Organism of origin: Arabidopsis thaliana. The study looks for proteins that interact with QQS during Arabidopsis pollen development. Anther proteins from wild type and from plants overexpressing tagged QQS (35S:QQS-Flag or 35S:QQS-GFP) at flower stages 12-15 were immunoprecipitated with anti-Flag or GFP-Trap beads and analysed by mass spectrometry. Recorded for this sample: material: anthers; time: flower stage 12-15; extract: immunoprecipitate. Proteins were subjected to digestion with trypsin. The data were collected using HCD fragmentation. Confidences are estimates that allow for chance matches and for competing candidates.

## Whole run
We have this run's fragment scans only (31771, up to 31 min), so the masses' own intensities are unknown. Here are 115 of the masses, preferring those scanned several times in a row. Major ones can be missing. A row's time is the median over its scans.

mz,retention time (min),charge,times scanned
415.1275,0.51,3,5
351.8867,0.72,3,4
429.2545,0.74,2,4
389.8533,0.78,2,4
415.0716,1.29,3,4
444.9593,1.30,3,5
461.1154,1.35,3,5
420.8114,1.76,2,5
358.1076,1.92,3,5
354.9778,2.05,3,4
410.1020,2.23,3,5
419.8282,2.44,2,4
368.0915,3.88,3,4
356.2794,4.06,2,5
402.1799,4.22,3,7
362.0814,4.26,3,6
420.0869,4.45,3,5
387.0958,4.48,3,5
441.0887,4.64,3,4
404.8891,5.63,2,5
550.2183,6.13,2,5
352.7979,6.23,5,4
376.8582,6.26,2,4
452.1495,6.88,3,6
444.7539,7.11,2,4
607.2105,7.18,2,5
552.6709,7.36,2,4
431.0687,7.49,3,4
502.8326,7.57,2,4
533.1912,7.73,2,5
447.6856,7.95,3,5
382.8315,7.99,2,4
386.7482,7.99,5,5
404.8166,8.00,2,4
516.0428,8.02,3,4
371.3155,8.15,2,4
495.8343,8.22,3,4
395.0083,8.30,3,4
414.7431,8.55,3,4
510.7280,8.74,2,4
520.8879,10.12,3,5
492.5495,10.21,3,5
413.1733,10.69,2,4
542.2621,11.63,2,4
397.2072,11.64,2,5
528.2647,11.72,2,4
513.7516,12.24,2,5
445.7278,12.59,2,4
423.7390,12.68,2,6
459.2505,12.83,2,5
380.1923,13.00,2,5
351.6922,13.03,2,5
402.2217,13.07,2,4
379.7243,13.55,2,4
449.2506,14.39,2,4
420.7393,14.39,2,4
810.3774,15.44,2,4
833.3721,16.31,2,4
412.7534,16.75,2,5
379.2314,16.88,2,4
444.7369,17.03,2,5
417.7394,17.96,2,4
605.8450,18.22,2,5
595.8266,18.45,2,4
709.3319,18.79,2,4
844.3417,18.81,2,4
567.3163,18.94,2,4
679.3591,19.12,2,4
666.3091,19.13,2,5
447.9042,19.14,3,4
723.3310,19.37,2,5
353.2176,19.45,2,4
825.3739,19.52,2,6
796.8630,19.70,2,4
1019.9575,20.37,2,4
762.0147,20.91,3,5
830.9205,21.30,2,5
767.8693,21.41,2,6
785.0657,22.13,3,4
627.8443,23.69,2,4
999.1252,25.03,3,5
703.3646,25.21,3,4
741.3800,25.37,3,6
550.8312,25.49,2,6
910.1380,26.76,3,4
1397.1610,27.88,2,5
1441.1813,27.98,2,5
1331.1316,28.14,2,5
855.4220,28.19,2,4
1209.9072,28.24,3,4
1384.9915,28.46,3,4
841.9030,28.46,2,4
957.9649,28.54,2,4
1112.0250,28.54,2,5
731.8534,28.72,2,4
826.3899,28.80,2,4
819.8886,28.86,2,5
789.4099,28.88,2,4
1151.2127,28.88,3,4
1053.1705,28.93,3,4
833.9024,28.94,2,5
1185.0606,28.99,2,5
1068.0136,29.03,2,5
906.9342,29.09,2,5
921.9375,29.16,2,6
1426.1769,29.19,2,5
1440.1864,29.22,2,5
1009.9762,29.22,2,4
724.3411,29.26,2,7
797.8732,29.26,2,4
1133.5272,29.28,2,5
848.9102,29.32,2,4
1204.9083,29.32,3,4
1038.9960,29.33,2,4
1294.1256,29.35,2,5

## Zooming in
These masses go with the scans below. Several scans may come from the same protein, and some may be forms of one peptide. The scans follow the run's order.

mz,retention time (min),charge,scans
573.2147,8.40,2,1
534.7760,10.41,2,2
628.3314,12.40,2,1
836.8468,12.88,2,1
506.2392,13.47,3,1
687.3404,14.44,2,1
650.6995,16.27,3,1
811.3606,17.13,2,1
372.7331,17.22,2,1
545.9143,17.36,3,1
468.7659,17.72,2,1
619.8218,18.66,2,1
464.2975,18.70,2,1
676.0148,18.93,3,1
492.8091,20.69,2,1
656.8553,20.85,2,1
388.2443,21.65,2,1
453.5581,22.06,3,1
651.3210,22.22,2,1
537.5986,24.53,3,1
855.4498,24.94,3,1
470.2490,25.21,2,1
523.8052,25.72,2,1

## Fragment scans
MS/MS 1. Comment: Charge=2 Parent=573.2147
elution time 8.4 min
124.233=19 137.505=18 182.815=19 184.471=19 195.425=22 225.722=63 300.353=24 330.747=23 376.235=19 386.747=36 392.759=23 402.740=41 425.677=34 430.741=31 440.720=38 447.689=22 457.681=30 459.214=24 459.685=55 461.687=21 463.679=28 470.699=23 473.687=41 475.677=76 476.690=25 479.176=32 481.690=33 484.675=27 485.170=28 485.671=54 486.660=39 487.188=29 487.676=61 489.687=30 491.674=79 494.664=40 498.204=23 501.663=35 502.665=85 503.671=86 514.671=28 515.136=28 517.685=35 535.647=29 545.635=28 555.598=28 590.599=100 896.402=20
Hits: unidentified

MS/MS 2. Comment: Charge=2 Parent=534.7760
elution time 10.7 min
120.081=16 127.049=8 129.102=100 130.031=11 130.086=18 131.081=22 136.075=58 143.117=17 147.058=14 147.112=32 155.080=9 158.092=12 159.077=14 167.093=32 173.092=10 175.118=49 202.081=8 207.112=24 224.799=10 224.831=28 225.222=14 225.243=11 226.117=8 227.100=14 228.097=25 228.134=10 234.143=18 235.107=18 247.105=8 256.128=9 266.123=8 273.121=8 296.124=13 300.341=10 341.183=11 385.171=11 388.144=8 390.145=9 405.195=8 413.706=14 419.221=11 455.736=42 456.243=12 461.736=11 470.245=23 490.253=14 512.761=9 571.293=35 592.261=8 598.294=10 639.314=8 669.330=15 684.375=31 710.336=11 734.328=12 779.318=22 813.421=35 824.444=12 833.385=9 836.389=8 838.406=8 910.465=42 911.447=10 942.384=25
Hits:
1) [+57.0215]-TPELTSHAR - very likely, 90%
Protein: Protein ECERIFERUM 2 (CER2, Q39048)
Matched peaks:
y1: 175.118
y8^2+: 455.736
y8: 910.465
y5: 571.293
y7: 813.421
y6: 684.375
y4: 470.245
a1: 131.081
b1: 159.077
y1-NH3: 158.092
b3: 385.171
a2: 228.134
b2: 256.128

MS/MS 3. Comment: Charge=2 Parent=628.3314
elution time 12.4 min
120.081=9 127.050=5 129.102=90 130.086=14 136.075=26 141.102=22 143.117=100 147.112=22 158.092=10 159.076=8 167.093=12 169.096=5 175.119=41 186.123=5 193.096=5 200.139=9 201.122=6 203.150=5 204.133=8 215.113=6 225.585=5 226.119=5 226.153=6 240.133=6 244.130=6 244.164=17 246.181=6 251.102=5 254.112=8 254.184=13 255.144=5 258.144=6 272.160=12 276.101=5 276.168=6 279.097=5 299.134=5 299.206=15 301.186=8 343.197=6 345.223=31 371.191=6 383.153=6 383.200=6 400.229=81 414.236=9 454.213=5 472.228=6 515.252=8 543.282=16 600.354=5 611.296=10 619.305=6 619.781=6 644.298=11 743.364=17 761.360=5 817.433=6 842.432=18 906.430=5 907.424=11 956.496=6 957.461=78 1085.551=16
Hits:
1) [+57.0215]-IKDVVEDPQR - very likely, 90%
Protein: Dihydrolipoyllysine-residue succinyltransferase component of 2-oxoglutarate dehydrogenase complex 1, mitochondrial (At5g55070, Q9FLQ4)
Matched peaks:
a1: 143.117
y3: 400.229
y8: 957.461
y1: 175.119
y7: 842.432
y6: 743.364
y9^2+: 543.282
y9: 1085.551
b2: 299.206
y5: 644.298
y1-NH3: 158.092
b3: 414.236
y4: 515.252
y3-NH3: 383.200
KD internal: 244.130
KDV internal: 343.197
PQ internal: 226.119

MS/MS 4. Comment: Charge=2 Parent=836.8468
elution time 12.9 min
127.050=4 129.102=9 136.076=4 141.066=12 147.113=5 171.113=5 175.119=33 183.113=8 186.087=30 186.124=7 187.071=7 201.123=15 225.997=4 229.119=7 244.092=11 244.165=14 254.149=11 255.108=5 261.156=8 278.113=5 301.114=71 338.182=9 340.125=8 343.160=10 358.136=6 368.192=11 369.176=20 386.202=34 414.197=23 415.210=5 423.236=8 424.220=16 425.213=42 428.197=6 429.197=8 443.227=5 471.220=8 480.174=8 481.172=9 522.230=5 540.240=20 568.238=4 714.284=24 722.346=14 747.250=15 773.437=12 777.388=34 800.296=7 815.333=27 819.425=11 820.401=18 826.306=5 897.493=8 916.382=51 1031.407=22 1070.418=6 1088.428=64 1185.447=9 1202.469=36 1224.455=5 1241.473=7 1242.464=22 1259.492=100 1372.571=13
Hits:
1) GGADLGNGDTTC[+71.0371]DSYR - very likely, 90%
Protein: Myrosinase 2 (TGG2, Q9C5C2)
Matched peaks:
y11: 1259.492
b4: 301.114
y9: 1088.428
y7: 916.382
y3: 425.213
y10: 1202.469
a5: 386.202
y1: 175.119
b3: 186.087
y6: 815.333
y5: 714.284
b5: 414.197
y8: 1031.407
y11-NH3: 1242.464
y4: 540.240
DL-CO internal: 201.123
y12: 1372.571
GAD internal: 244.092
y10-NH3: 1185.447
y2: 338.182
b6: 471.220
DL internal: 229.119
AD internal: 187.071
y11-H2O: 1241.473
y9-H2O: 1070.418
y4-H2O: 522.230
a6: 443.227
LG internal: 171.113
imm Y: 136.076
b7-NH3: 568.238

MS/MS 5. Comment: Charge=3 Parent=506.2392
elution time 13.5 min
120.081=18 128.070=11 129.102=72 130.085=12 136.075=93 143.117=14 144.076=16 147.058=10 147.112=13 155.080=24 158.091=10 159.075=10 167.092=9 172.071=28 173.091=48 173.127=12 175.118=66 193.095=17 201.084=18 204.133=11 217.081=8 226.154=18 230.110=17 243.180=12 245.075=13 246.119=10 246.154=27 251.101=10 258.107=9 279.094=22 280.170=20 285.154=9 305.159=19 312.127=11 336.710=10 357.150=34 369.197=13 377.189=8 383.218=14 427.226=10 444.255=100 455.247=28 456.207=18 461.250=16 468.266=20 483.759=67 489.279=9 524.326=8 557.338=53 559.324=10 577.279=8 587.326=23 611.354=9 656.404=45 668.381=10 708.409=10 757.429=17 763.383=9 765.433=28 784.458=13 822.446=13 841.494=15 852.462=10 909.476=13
Hits:
1) AEYDESGPSIVH[+57.0215]R - very likely, 90%
Protein: Actin-11 (ACT11, P53496) (or a close relative)
Matched peaks:
imm Y: 136.075
y1: 175.118
a2: 173.091
y6: 765.433
y8^2+: 455.247
y3: 468.266
b2: 201.084
y6^2+: 383.218
y8: 909.476
y7: 822.446
y2: 369.197
y5: 668.381
y1-NH3: 158.091
y10^2+: 577.279

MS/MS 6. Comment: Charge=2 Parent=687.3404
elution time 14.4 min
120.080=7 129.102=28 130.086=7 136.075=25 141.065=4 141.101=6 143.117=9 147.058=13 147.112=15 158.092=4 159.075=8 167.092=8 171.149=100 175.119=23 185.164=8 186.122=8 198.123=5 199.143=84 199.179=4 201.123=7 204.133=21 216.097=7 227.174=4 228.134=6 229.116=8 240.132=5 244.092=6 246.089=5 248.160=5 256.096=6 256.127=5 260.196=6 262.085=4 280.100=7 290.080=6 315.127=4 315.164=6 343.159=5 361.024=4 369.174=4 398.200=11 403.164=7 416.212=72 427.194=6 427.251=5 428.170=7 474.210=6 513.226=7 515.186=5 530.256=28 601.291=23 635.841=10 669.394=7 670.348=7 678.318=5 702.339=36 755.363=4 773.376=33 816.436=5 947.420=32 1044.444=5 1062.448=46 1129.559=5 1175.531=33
Hits:
1) VVIDC[+71.0371]ATANPDGK - likely, 75%
Protein: ATP-citrate synthase alpha chain protein 1 (ACLA-1, Q9SGY2) (or a close relative), if the peptide is right
Matched peaks:
a2: 171.149
b2: 199.143
y4: 416.212
y10: 1062.448
y7: 702.339
y11: 1175.531
b7: 773.376
y9: 947.420
y1-H2O: 129.102
y5: 530.256
y2: 204.133
y1: 147.112
y4-H2O: 398.200
y2-H2O: 186.122
ID internal: 229.116
y5-NH3: 513.226
y1-NH3: 130.086
IDC[+71.0371] internal: 403.164
ID-CO internal: 201.123
y9^2+: 474.210
DC[+71.0371] internal: 290.080
b4: 427.251
y10-H2O: 1044.444
y7-NH3^2+: 343.159
C[+71.0371]A internal: 246.089
DC[+71.0371]-CO internal: 262.085

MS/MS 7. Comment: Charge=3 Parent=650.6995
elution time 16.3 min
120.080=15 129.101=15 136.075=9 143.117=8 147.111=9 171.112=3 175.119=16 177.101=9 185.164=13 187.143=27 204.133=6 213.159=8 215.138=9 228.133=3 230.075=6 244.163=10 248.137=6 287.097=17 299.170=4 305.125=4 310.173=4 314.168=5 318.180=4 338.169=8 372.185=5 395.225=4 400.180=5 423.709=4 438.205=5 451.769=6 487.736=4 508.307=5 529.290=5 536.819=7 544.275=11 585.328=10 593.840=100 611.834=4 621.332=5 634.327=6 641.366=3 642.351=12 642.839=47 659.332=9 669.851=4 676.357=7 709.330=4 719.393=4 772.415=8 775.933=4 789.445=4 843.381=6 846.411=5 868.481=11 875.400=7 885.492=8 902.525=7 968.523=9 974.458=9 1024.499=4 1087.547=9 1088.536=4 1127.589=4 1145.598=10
Hits:
1) TLGQLVSGH[+57.0215]APTKPVYPK - long shot, 30%
Protein: Protein ECERIFERUM 2 (CER2, Q39048), if the peptide is right
Matched peaks:
a2: 187.143
y1-H2O: 129.101
y16^2+: 868.481
y2: 244.163
y1: 147.111
b2: 215.138
imm Y: 136.075
y12^2+: 669.851
y13^2+: 719.393
y14^2+: 775.933

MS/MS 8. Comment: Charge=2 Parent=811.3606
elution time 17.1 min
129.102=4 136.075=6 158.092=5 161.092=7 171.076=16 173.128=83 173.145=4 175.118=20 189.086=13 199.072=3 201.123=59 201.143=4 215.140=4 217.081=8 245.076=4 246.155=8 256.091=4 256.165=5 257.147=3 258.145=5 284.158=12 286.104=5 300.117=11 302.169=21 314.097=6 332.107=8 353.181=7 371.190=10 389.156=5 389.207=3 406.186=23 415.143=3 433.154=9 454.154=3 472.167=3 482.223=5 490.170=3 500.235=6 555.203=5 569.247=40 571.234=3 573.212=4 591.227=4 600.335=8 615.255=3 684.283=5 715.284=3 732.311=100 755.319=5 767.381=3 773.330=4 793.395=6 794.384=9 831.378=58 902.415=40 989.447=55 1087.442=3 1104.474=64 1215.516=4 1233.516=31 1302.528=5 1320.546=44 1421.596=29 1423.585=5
Hits:
1) SLTSEDSAVYYC[+57.0215]AR - near certain, 99%
Matched peaks:
y5: 732.311
a2: 173.128
y9: 1104.474
b2: 201.123
y6: 831.378
y8: 989.447
y11: 1320.546
y4: 569.247
y7: 902.415
y10: 1233.516
y12: 1421.596
y3: 406.186
b3: 302.169
y1: 175.118
TS-H2O internal: 171.076
TS internal: 189.086
b3-H2O: 284.158
b4-H2O: 371.190
TSED internal: 433.154
y2: 246.155
SED internal: 332.107
SE internal: 217.081
TS-CO internal: 161.092
b5-H2O: 500.235
SED-H2O internal: 314.097
imm Y: 136.075
y11-H2O: 1302.528
y1-NH3: 158.092
y3-NH3: 389.156
SAV internal: 258.145
b8-H2O: 773.330
ED internal: 245.076
y10-H2O: 1215.516
LT internal: 215.140
y5-NH3: 715.284
SE-H2O internal: 199.072
y9-NH3: 1087.442
b6-H2O: 615.255

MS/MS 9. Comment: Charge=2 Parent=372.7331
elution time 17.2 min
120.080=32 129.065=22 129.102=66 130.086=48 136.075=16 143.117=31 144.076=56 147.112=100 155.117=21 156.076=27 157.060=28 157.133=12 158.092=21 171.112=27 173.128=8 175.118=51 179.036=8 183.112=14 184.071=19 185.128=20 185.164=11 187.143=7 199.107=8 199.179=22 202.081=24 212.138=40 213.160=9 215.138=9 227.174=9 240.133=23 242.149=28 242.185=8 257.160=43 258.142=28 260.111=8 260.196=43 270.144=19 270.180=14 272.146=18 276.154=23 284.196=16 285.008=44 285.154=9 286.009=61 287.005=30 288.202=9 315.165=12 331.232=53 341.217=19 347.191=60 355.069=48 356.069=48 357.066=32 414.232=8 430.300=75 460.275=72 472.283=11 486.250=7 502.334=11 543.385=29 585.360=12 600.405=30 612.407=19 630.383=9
Hits:
1) [+57.0215]-SGLVALK - very likely, 90%
Protein: ATP-citrate synthase alpha chain protein 1 (ACLA-1, Q9SGY2) (or a close relative)
Matched peaks:
y1: 147.112
y4: 430.300
y1-H2O: 129.102
y3: 331.232
y1-NH3: 130.086
y2: 260.196
y6: 600.405
y5: 543.385
b2: 202.081
b2-H2O: 184.071
GLVA internal: 341.217
LVA internal: 284.196
GLV internal: 270.180
b3: 315.165
b4: 414.232
y2-H2O: 242.185

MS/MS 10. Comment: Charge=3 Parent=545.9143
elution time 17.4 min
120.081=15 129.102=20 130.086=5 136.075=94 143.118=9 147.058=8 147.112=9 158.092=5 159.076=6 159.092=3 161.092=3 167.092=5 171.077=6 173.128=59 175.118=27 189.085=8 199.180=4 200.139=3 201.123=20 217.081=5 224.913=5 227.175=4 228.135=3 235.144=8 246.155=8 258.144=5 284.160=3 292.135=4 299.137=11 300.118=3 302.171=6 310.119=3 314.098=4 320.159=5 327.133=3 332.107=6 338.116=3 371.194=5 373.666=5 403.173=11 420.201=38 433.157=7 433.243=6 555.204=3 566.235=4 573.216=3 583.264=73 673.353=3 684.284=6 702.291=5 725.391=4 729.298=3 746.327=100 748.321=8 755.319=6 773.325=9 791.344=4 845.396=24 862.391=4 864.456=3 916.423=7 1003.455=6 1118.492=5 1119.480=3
Against scan 8, the neutral mass is about 14.01 Da heavier. The peaks in common include that scan's b2, b3, y1 and y2. Shifted by that mass: scan 8's y3 to 420.201, y4 to 583.264, y5 to 746.327, y6 to 845.396, y7 to 916.423.
Hits:
1) SLTSEDSAVYYC[+71.0371]AR - very likely, 90%
Matched peaks:
y5: 746.327
imm Y: 136.075
y4: 583.264
a2: 173.128
y3: 420.201
y1: 175.118
y6: 845.396
b2: 201.123
YY-CO internal: 299.137
y3-NH3: 403.173
b8-H2O: 773.325
y2: 246.155
TS internal: 189.085
y7: 916.423
TSED internal: 433.157
SED internal: 332.107
TS-H2O internal: 171.077
y8: 1003.455
b3: 302.171
SA internal: 159.076
y9: 1118.492
y5^2+: 373.666
b7-H2O: 702.291
SE internal: 217.081
y1-NH3: 158.092
SAV internal: 258.144
b4-H2O: 371.194
y4^2+: 292.135
y4-NH3: 566.235
b8: 791.344
SED-H2O internal: 314.098
YC[+71.0371]-CO internal: 310.119
TS-CO internal: 161.092
y5-NH3: 729.298
b3-H2O: 284.160
YC[+71.0371] internal: 338.116
YY internal: 327.133

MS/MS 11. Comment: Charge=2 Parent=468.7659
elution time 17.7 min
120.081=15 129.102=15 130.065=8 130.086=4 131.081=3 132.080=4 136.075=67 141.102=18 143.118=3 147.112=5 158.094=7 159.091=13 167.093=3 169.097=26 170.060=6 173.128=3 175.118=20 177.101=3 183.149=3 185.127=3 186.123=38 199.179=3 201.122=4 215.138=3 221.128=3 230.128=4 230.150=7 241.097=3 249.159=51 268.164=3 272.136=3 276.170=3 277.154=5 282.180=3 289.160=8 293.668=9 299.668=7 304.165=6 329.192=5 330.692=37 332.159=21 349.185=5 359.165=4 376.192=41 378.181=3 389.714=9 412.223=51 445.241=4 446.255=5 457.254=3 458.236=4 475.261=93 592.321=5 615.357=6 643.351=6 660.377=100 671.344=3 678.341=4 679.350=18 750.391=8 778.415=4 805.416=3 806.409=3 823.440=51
Hits: unidentified

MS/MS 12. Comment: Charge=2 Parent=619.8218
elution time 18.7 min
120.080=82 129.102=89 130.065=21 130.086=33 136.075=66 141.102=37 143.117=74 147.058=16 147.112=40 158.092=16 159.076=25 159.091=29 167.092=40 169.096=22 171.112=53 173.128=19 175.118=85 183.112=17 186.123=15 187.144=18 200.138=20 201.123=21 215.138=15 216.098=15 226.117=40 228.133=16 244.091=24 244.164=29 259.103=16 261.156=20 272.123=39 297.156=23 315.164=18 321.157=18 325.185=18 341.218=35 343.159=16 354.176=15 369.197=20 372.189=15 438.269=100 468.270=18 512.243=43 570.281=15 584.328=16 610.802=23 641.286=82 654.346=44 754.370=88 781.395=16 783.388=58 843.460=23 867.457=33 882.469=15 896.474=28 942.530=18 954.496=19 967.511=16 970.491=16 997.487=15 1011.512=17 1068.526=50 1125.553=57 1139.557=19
Hits:
1) LGGGSLIEYSSR - near certain, 99%
Protein: FAD synthase (C24_LOCUS21036, A0A5S9Y1A7)
Matched peaks:
y6: 754.370
y1: 175.118
y5: 641.286
a2: 143.117
imm Y: 136.075
y11: 1125.553
b2: 171.112
y10: 1068.526
y4: 512.243
y7: 867.457
a3: 200.138
y8: 954.496
GGSL internal: 315.164
y9: 1011.512
y1-NH3: 158.092
b3: 228.133
GGGS internal: 259.103
b5-H2O: 354.176
b5: 372.189

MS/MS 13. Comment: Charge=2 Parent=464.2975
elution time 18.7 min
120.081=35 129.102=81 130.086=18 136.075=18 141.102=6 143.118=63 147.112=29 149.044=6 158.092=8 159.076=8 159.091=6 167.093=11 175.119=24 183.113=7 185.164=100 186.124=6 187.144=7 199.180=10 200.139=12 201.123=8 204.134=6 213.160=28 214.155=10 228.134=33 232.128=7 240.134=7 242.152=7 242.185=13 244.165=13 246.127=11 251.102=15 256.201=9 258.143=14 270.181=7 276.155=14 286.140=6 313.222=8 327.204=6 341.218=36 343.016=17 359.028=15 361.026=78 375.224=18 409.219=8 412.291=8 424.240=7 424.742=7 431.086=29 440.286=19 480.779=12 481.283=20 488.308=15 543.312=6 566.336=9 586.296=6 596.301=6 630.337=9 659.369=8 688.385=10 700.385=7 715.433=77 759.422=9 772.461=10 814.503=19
Hits:
1) IVGAVLVEK - near certain, 99%
Protein: Cytidine deaminase 1 (CDA1, O65896)
Matched peaks:
a2: 185.164
y1-H2O: 129.102
y7: 715.433
b4: 341.218
VGA internal: 228.134
y1: 147.112
b2: 213.160
b5: 440.286
y8: 814.503
y3: 375.224
y1-NH3: 130.086
y4: 488.308
y2: 276.155
y2-H2O: 258.143
a3: 242.185
a5: 412.291
a4: 313.222
b3: 270.181
VGAV internal: 327.204

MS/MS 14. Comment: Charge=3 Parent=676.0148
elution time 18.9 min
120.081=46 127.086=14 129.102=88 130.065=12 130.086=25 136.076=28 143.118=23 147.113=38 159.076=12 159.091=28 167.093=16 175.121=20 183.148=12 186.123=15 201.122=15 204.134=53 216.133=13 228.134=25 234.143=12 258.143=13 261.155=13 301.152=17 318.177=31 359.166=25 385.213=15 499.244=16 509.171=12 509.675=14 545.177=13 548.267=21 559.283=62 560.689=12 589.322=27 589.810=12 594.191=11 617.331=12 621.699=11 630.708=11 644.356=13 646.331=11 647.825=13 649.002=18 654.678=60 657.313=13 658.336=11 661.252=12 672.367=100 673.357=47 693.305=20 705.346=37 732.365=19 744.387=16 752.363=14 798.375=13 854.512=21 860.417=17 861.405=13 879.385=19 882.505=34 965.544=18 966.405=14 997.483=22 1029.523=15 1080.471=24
Hits:
1) RSVSELPIM[+15.9949]HQDWLNGK - very likely, 90%
Matched peaks:
b6: 672.367
y1-H2O: 129.102
b5: 559.283
parent-CH4SO^3+: 654.678
y2: 204.134
y1: 147.113
b12^2+: 705.346
b8: 882.505
y3: 318.177
imm W: 159.091
y1-NH3: 130.086
y8: 997.483
a8: 854.512
y6: 732.365
b9-CH4SO: 965.544
y3-NH3: 301.152
y7: 860.417
y8^2+: 499.244
y2-H2O: 186.123
b9: 1029.523
b7^2+: 385.213
y4^2+: 216.133
b11^2+: 647.825
b13^2+: 798.375
y5: 617.331

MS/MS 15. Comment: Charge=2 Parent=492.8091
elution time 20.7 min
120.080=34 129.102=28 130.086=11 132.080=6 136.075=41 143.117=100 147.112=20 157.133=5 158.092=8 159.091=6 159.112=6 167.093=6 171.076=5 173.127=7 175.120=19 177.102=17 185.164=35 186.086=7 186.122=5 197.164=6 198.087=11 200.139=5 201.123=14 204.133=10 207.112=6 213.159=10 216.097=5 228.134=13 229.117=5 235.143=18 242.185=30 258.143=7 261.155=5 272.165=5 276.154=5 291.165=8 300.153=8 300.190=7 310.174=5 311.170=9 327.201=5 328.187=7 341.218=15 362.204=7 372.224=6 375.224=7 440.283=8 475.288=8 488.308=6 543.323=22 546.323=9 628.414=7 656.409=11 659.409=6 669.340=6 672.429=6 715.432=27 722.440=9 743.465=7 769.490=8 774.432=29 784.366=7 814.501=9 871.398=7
Relative to scan 13, the neutral mass is about 57.02 Da heavier. Shared peaks include scan 13's y1, y2, y3, y4, y7 and y8. Moved by the same mass: that scan's b3 to 327.201.
Hits:
1) [+57.0215]-IVGAVLVEK - likely, 75%
Protein: Cytidine deaminase 1 (CDA1, O65896), if the peptide is right
Matched peaks:
a1: 143.117
a2: 242.185
y1-H2O: 129.102
y7: 715.432
y1: 147.112
GAVL internal: 341.218
VGA internal: 228.134
y1-NH3: 130.086
y8: 814.501
y2-H2O: 258.143
y3: 375.224
y4: 488.308
b3: 327.201
y2: 276.154

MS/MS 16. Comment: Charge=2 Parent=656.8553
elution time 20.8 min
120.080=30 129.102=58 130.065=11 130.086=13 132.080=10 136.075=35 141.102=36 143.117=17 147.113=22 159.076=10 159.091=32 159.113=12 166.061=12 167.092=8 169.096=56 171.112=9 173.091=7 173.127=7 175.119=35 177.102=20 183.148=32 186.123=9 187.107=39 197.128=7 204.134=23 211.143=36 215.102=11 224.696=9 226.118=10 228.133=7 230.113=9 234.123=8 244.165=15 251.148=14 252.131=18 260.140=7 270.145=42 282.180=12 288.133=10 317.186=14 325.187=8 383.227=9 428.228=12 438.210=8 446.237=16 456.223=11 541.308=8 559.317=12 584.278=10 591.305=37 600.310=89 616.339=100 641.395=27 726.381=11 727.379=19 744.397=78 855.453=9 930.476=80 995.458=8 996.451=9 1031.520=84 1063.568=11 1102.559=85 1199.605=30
Hits:
1) IPATWQGIEAAR - near certain, 99%
Protein: transaldolase (At1g12230, F4IC59)
Matched peaks:
y6: 616.339
y11^2+: 600.310
y10: 1102.559
y9: 1031.520
y8: 930.476
y7: 744.397
PA internal: 169.096
PAT internal: 270.145
y11-H2O^2+: 591.305
PA-CO internal: 141.102
b2: 211.143
y1: 175.119
a2: 183.148
imm W: 159.091
y11: 1199.605
PAT-H2O internal: 252.131
GI-CO internal: 143.117
y4: 446.237
y4-H2O: 428.228
y5: 559.317
b3: 282.180
PATW internal: 456.223
y7-H2O: 726.381
PATWQ internal: 584.278
TW internal: 288.133
b4: 383.227
GI internal: 171.112
y5-H2O: 541.308
TW-CO internal: 260.140
AT internal: 173.091

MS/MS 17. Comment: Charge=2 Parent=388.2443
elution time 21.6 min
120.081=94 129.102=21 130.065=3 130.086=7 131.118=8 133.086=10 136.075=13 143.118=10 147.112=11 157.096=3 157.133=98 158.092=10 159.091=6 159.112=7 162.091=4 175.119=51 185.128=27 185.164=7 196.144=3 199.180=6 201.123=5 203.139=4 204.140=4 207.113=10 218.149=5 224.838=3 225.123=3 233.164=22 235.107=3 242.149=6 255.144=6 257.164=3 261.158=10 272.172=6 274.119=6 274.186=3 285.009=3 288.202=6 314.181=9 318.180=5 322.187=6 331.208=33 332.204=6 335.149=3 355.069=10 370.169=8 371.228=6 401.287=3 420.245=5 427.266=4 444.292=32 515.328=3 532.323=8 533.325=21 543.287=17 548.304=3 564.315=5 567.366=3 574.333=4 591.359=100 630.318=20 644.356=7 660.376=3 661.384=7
Hits:
1) AIFLGVR - very likely, 95%
Protein: FAD synthase (C24_LOCUS21036, A0A5S9Y1A7)
Matched peaks:
y5: 591.359
a2: 157.133
imm F: 120.081
y1: 175.119
y3: 331.208
y4: 444.292
b2: 185.128
IF-CO internal: 233.164
GV-CO internal: 129.102
IF internal: 261.158
y1-NH3: 158.092
FLG internal: 318.180
y5-NH3: 574.333
b4-H2O: 427.266
GV internal: 157.096
y2: 274.186

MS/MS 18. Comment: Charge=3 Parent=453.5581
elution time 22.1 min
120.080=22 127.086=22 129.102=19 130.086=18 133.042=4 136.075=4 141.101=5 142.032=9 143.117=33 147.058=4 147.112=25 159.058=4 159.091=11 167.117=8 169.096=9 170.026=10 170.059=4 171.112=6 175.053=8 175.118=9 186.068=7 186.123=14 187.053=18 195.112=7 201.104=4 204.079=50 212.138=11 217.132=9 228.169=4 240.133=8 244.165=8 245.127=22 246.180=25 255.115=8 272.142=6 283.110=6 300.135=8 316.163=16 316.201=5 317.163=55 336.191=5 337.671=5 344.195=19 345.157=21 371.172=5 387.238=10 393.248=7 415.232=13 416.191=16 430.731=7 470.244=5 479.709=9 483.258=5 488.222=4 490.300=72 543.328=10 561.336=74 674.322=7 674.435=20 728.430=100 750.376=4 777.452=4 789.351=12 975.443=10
Hits:
1) GLNVWDGFTH[+57.0215]R - toss-up, 40%
Protein: Myrosinase 2 (TGG2, Q9C5C2) (or a close relative), if the peptide is right
Matched peaks:
a2: 143.117
imm F: 120.080
y6: 789.351
imm W: 159.091
y7: 975.443
y7-NH3^2+: 479.709
y1: 175.118
b2: 171.112
y3: 470.244
y5^2+: 337.671
y7^2+: 488.222

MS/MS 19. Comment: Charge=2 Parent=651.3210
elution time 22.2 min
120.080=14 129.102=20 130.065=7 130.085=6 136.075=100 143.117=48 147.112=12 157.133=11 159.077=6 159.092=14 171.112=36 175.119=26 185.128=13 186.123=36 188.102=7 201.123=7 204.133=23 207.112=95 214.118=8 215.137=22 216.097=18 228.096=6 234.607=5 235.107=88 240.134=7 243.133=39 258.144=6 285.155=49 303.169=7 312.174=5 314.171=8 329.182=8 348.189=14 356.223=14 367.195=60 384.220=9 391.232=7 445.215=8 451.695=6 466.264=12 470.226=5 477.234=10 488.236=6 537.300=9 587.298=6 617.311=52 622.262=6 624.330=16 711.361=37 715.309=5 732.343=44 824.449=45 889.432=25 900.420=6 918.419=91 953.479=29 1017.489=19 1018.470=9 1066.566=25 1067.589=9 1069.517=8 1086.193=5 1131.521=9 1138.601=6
Hits:
1) GLNVWDGFTHR - near certain, 99%
Protein: Myrosinase 2 (TGG2, Q9C5C2) (or a close relative)
Matched peaks:
y7: 918.419
b4-NH3: 367.195
y5: 617.311
b3: 285.155
a2: 143.117
y6: 732.343
b2: 171.112
y1: 175.119
b8: 889.432
y8: 1017.489
imm F: 120.080
imm W: 159.092
y9: 1131.521
b4: 384.220
y7-H2O: 900.420
y2: 312.174
y6-NH3: 715.309
Another precursor seems to contribute: YALELSSAVYGK/2 at m/z 650.84, with y1 147.112, y2 204.133, b2 235.107, b3 348.189, y4 466.264, b4 477.234, y5 537.300, y6 624.330, y7 711.361, y8 824.449

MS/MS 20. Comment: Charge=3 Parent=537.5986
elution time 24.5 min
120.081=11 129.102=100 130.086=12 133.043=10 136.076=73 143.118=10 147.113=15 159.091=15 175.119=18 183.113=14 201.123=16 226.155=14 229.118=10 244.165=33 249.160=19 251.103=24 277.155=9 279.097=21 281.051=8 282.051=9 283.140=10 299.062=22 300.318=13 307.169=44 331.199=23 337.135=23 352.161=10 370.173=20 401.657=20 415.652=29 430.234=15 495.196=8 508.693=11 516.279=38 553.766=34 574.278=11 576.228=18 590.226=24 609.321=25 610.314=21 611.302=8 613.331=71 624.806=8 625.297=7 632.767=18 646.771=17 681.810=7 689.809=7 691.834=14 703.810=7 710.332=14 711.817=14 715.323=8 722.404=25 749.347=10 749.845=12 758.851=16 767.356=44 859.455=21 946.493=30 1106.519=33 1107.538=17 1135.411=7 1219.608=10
Hits:
1) IDYLC[+57.0215]SHLC[+71.0371]FLR - likely, 70%
Protein: Myrosinase 2 (TGG2, Q9C5C2), if the peptide is right
Matched peaks:
imm Y: 136.076
y8^2+: 553.766
y8: 1106.519
y7: 946.493
y5: 722.404
y4: 609.321
y6: 859.455
y9^2+: 610.314
y1: 175.119
a2: 201.123
y6^2+: 430.234
y10^2+: 691.834
y11^2+ 13C: 749.845
imm F: 120.081
y11^2+: 749.347
b2: 229.118
y9: 1219.608
imm C(cam): 133.043

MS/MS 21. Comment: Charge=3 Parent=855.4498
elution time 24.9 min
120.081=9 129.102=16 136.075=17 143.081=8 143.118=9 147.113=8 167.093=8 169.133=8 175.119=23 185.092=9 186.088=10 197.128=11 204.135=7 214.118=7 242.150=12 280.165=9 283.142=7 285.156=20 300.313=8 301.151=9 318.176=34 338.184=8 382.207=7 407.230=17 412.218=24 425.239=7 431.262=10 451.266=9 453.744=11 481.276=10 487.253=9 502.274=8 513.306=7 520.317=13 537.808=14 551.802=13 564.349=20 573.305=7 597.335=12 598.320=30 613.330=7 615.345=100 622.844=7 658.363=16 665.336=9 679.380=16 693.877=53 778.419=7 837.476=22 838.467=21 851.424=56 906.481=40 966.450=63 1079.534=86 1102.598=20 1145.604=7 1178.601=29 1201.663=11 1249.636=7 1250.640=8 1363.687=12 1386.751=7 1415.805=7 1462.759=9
Hits:
1) AAVSALQHQPVVNAVIDGDDIIYR - near certain, 99%
Protein: Dihydrolipoyllysine-residue succinyltransferase component of 2-oxoglutarate dehydrogenase complex 1, mitochondrial (At5g55070, Q9FLQ4) (or a close relative)
Matched peaks:
y9: 1079.534
y8: 966.450
y7: 851.424
b14^2+: 693.877
b9: 906.481
y10: 1178.601
y1: 175.119
y4: 564.349
VNA internal: 285.156
b11: 1102.598
imm Y: 136.075
b13^2+: 658.363
y5: 679.380
b11^2+: 551.802
y12: 1363.687
b3: 242.150
PV internal: 197.128
b12: 1201.663
b9^2+: 453.744
NA internal: 186.088
PVVNA internal: 481.276
y3: 451.266
y13: 1462.759
y11 13C: 1250.640
b10^2+: 502.274
PV-CO internal: 169.133
b2: 143.081
y2: 338.184
b5-H2O: 382.207
b14: 1386.751
VN internal: 214.118
y11: 1249.636
b8: 778.419
b6: 513.306

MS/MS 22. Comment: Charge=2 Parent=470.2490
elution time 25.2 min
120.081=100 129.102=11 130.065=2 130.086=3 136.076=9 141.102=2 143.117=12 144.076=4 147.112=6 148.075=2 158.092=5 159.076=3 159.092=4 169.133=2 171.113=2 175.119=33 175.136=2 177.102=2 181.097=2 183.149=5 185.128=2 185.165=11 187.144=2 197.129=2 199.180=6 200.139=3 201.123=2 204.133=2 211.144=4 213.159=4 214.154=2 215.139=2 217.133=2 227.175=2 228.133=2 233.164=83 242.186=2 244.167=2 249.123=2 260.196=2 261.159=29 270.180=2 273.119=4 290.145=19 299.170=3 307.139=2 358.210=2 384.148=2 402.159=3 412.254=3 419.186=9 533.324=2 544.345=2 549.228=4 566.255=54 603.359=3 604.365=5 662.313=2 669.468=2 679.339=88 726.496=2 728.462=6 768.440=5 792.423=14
Hits:
1) FLIFEDR - near certain, 99%
Protein: Uridine 5'-monophosphate synthase (PYRE-F, Q42586)
Matched peaks:
imm F: 120.081
y5: 679.339
a2: 233.164
y4: 566.255
y1: 175.119
b2: 261.159
y2: 290.145
y6: 792.423
y3: 419.186
LI-CO internal: 199.180
y1-NH3: 158.092
y2-NH3: 273.119
y4-NH3: 549.228
y3-NH3: 402.159
y5-NH3: 662.313
LI internal: 227.175

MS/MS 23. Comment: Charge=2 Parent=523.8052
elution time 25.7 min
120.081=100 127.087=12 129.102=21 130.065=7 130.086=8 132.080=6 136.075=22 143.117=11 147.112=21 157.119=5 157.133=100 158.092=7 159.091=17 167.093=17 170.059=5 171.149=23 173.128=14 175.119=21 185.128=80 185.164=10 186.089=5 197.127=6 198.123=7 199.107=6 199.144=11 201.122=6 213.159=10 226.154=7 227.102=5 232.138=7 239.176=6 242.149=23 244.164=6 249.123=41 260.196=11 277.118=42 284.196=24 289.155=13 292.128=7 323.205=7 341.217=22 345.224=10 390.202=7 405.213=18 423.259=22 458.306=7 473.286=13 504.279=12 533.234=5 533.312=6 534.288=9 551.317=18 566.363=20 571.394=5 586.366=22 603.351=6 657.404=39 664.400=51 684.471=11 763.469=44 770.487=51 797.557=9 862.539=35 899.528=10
Hits: unidentified

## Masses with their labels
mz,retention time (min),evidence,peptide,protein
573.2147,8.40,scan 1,unlabelled,-
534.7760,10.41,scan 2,[+57.0215]-TPELTSHAR,CER2
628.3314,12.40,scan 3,[+57.0215]-IKDVVEDPQR,At5g55070
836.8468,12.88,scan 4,GGADLGNGDTTC[+71.0371]DSYR,TGG2
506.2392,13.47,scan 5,AEYDESGPSIVH[+57.0215]R,ACT11 (or a close relative)
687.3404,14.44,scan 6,VVIDC[+71.0371]ATANPDGK (uncertain),"ACLA-1 (or a close relative), if the peptide is right"
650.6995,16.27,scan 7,TLGQLVSGH[+57.0215]APTKPVYPK (only a guess),"CER2, if the peptide is right"
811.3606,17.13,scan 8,SLTSEDSAVYYC[+57.0215]AR,-
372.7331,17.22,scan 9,[+57.0215]-SGLVALK,ACLA-1 (or a close relative)
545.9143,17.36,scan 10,SLTSEDSAVYYC[+71.0371]AR,-
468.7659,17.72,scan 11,unlabelled,-
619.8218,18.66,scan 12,LGGGSLIEYSSR,FAD synthase (A0A5S9Y1A7)
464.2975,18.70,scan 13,IVGAVLVEK,CDA1
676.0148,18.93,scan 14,RSVSELPIM[+15.9949]HQDWLNGK,-
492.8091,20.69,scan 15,[+57.0215]-IVGAVLVEK (uncertain),"CDA1, if the peptide is right"
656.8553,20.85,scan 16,IPATWQGIEAAR,transaldolase (F4IC59)
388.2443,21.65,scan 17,AIFLGVR,FAD synthase (A0A5S9Y1A7)
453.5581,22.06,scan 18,GLNVWDGFTH[+57.0215]R (only a guess),"TGG2 (or a close relative), if the peptide is right"
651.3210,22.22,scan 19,GLNVWDGFTHR,TGG2 (or a close relative)
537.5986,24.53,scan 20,IDYLC[+57.0215]SHLC[+71.0371]FLR (uncertain),"TGG2, if the peptide is right"
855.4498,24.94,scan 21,AAVSALQHQPVVNAVIDGDDIIYR,At5g55070 (or a close relative)
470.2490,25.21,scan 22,FLIFEDR,PYRE-F
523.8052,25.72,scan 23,unlabelled,-

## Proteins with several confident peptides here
- Scans 3 and 21: 2 peptides of Dihydrolipoyllysine-residue succinyltransferase component of 2-oxoglutarate dehydrogenase complex 1, mitochondrial (At5g55070, Q9FLQ4). These scans cover residues 300-323 and 450-459 of its 464 residues. 1 of the peptides could also come from a close relative.
- Scans 4 and 19: 2 peptides of Myrosinase 2 (TGG2, Q9C5C2). These scans cover residues 77-87 and 92-107 of its 547 residues. 1 of the peptides could also come from a close relative. Scans 18 and 20 may belong here too.
- Scans 12 and 17: 2 peptides of FAD synthase (C24_LOCUS21036, A0A5S9Y1A7). These scans cover residues 129-135 and 416-427 of its 497 residues.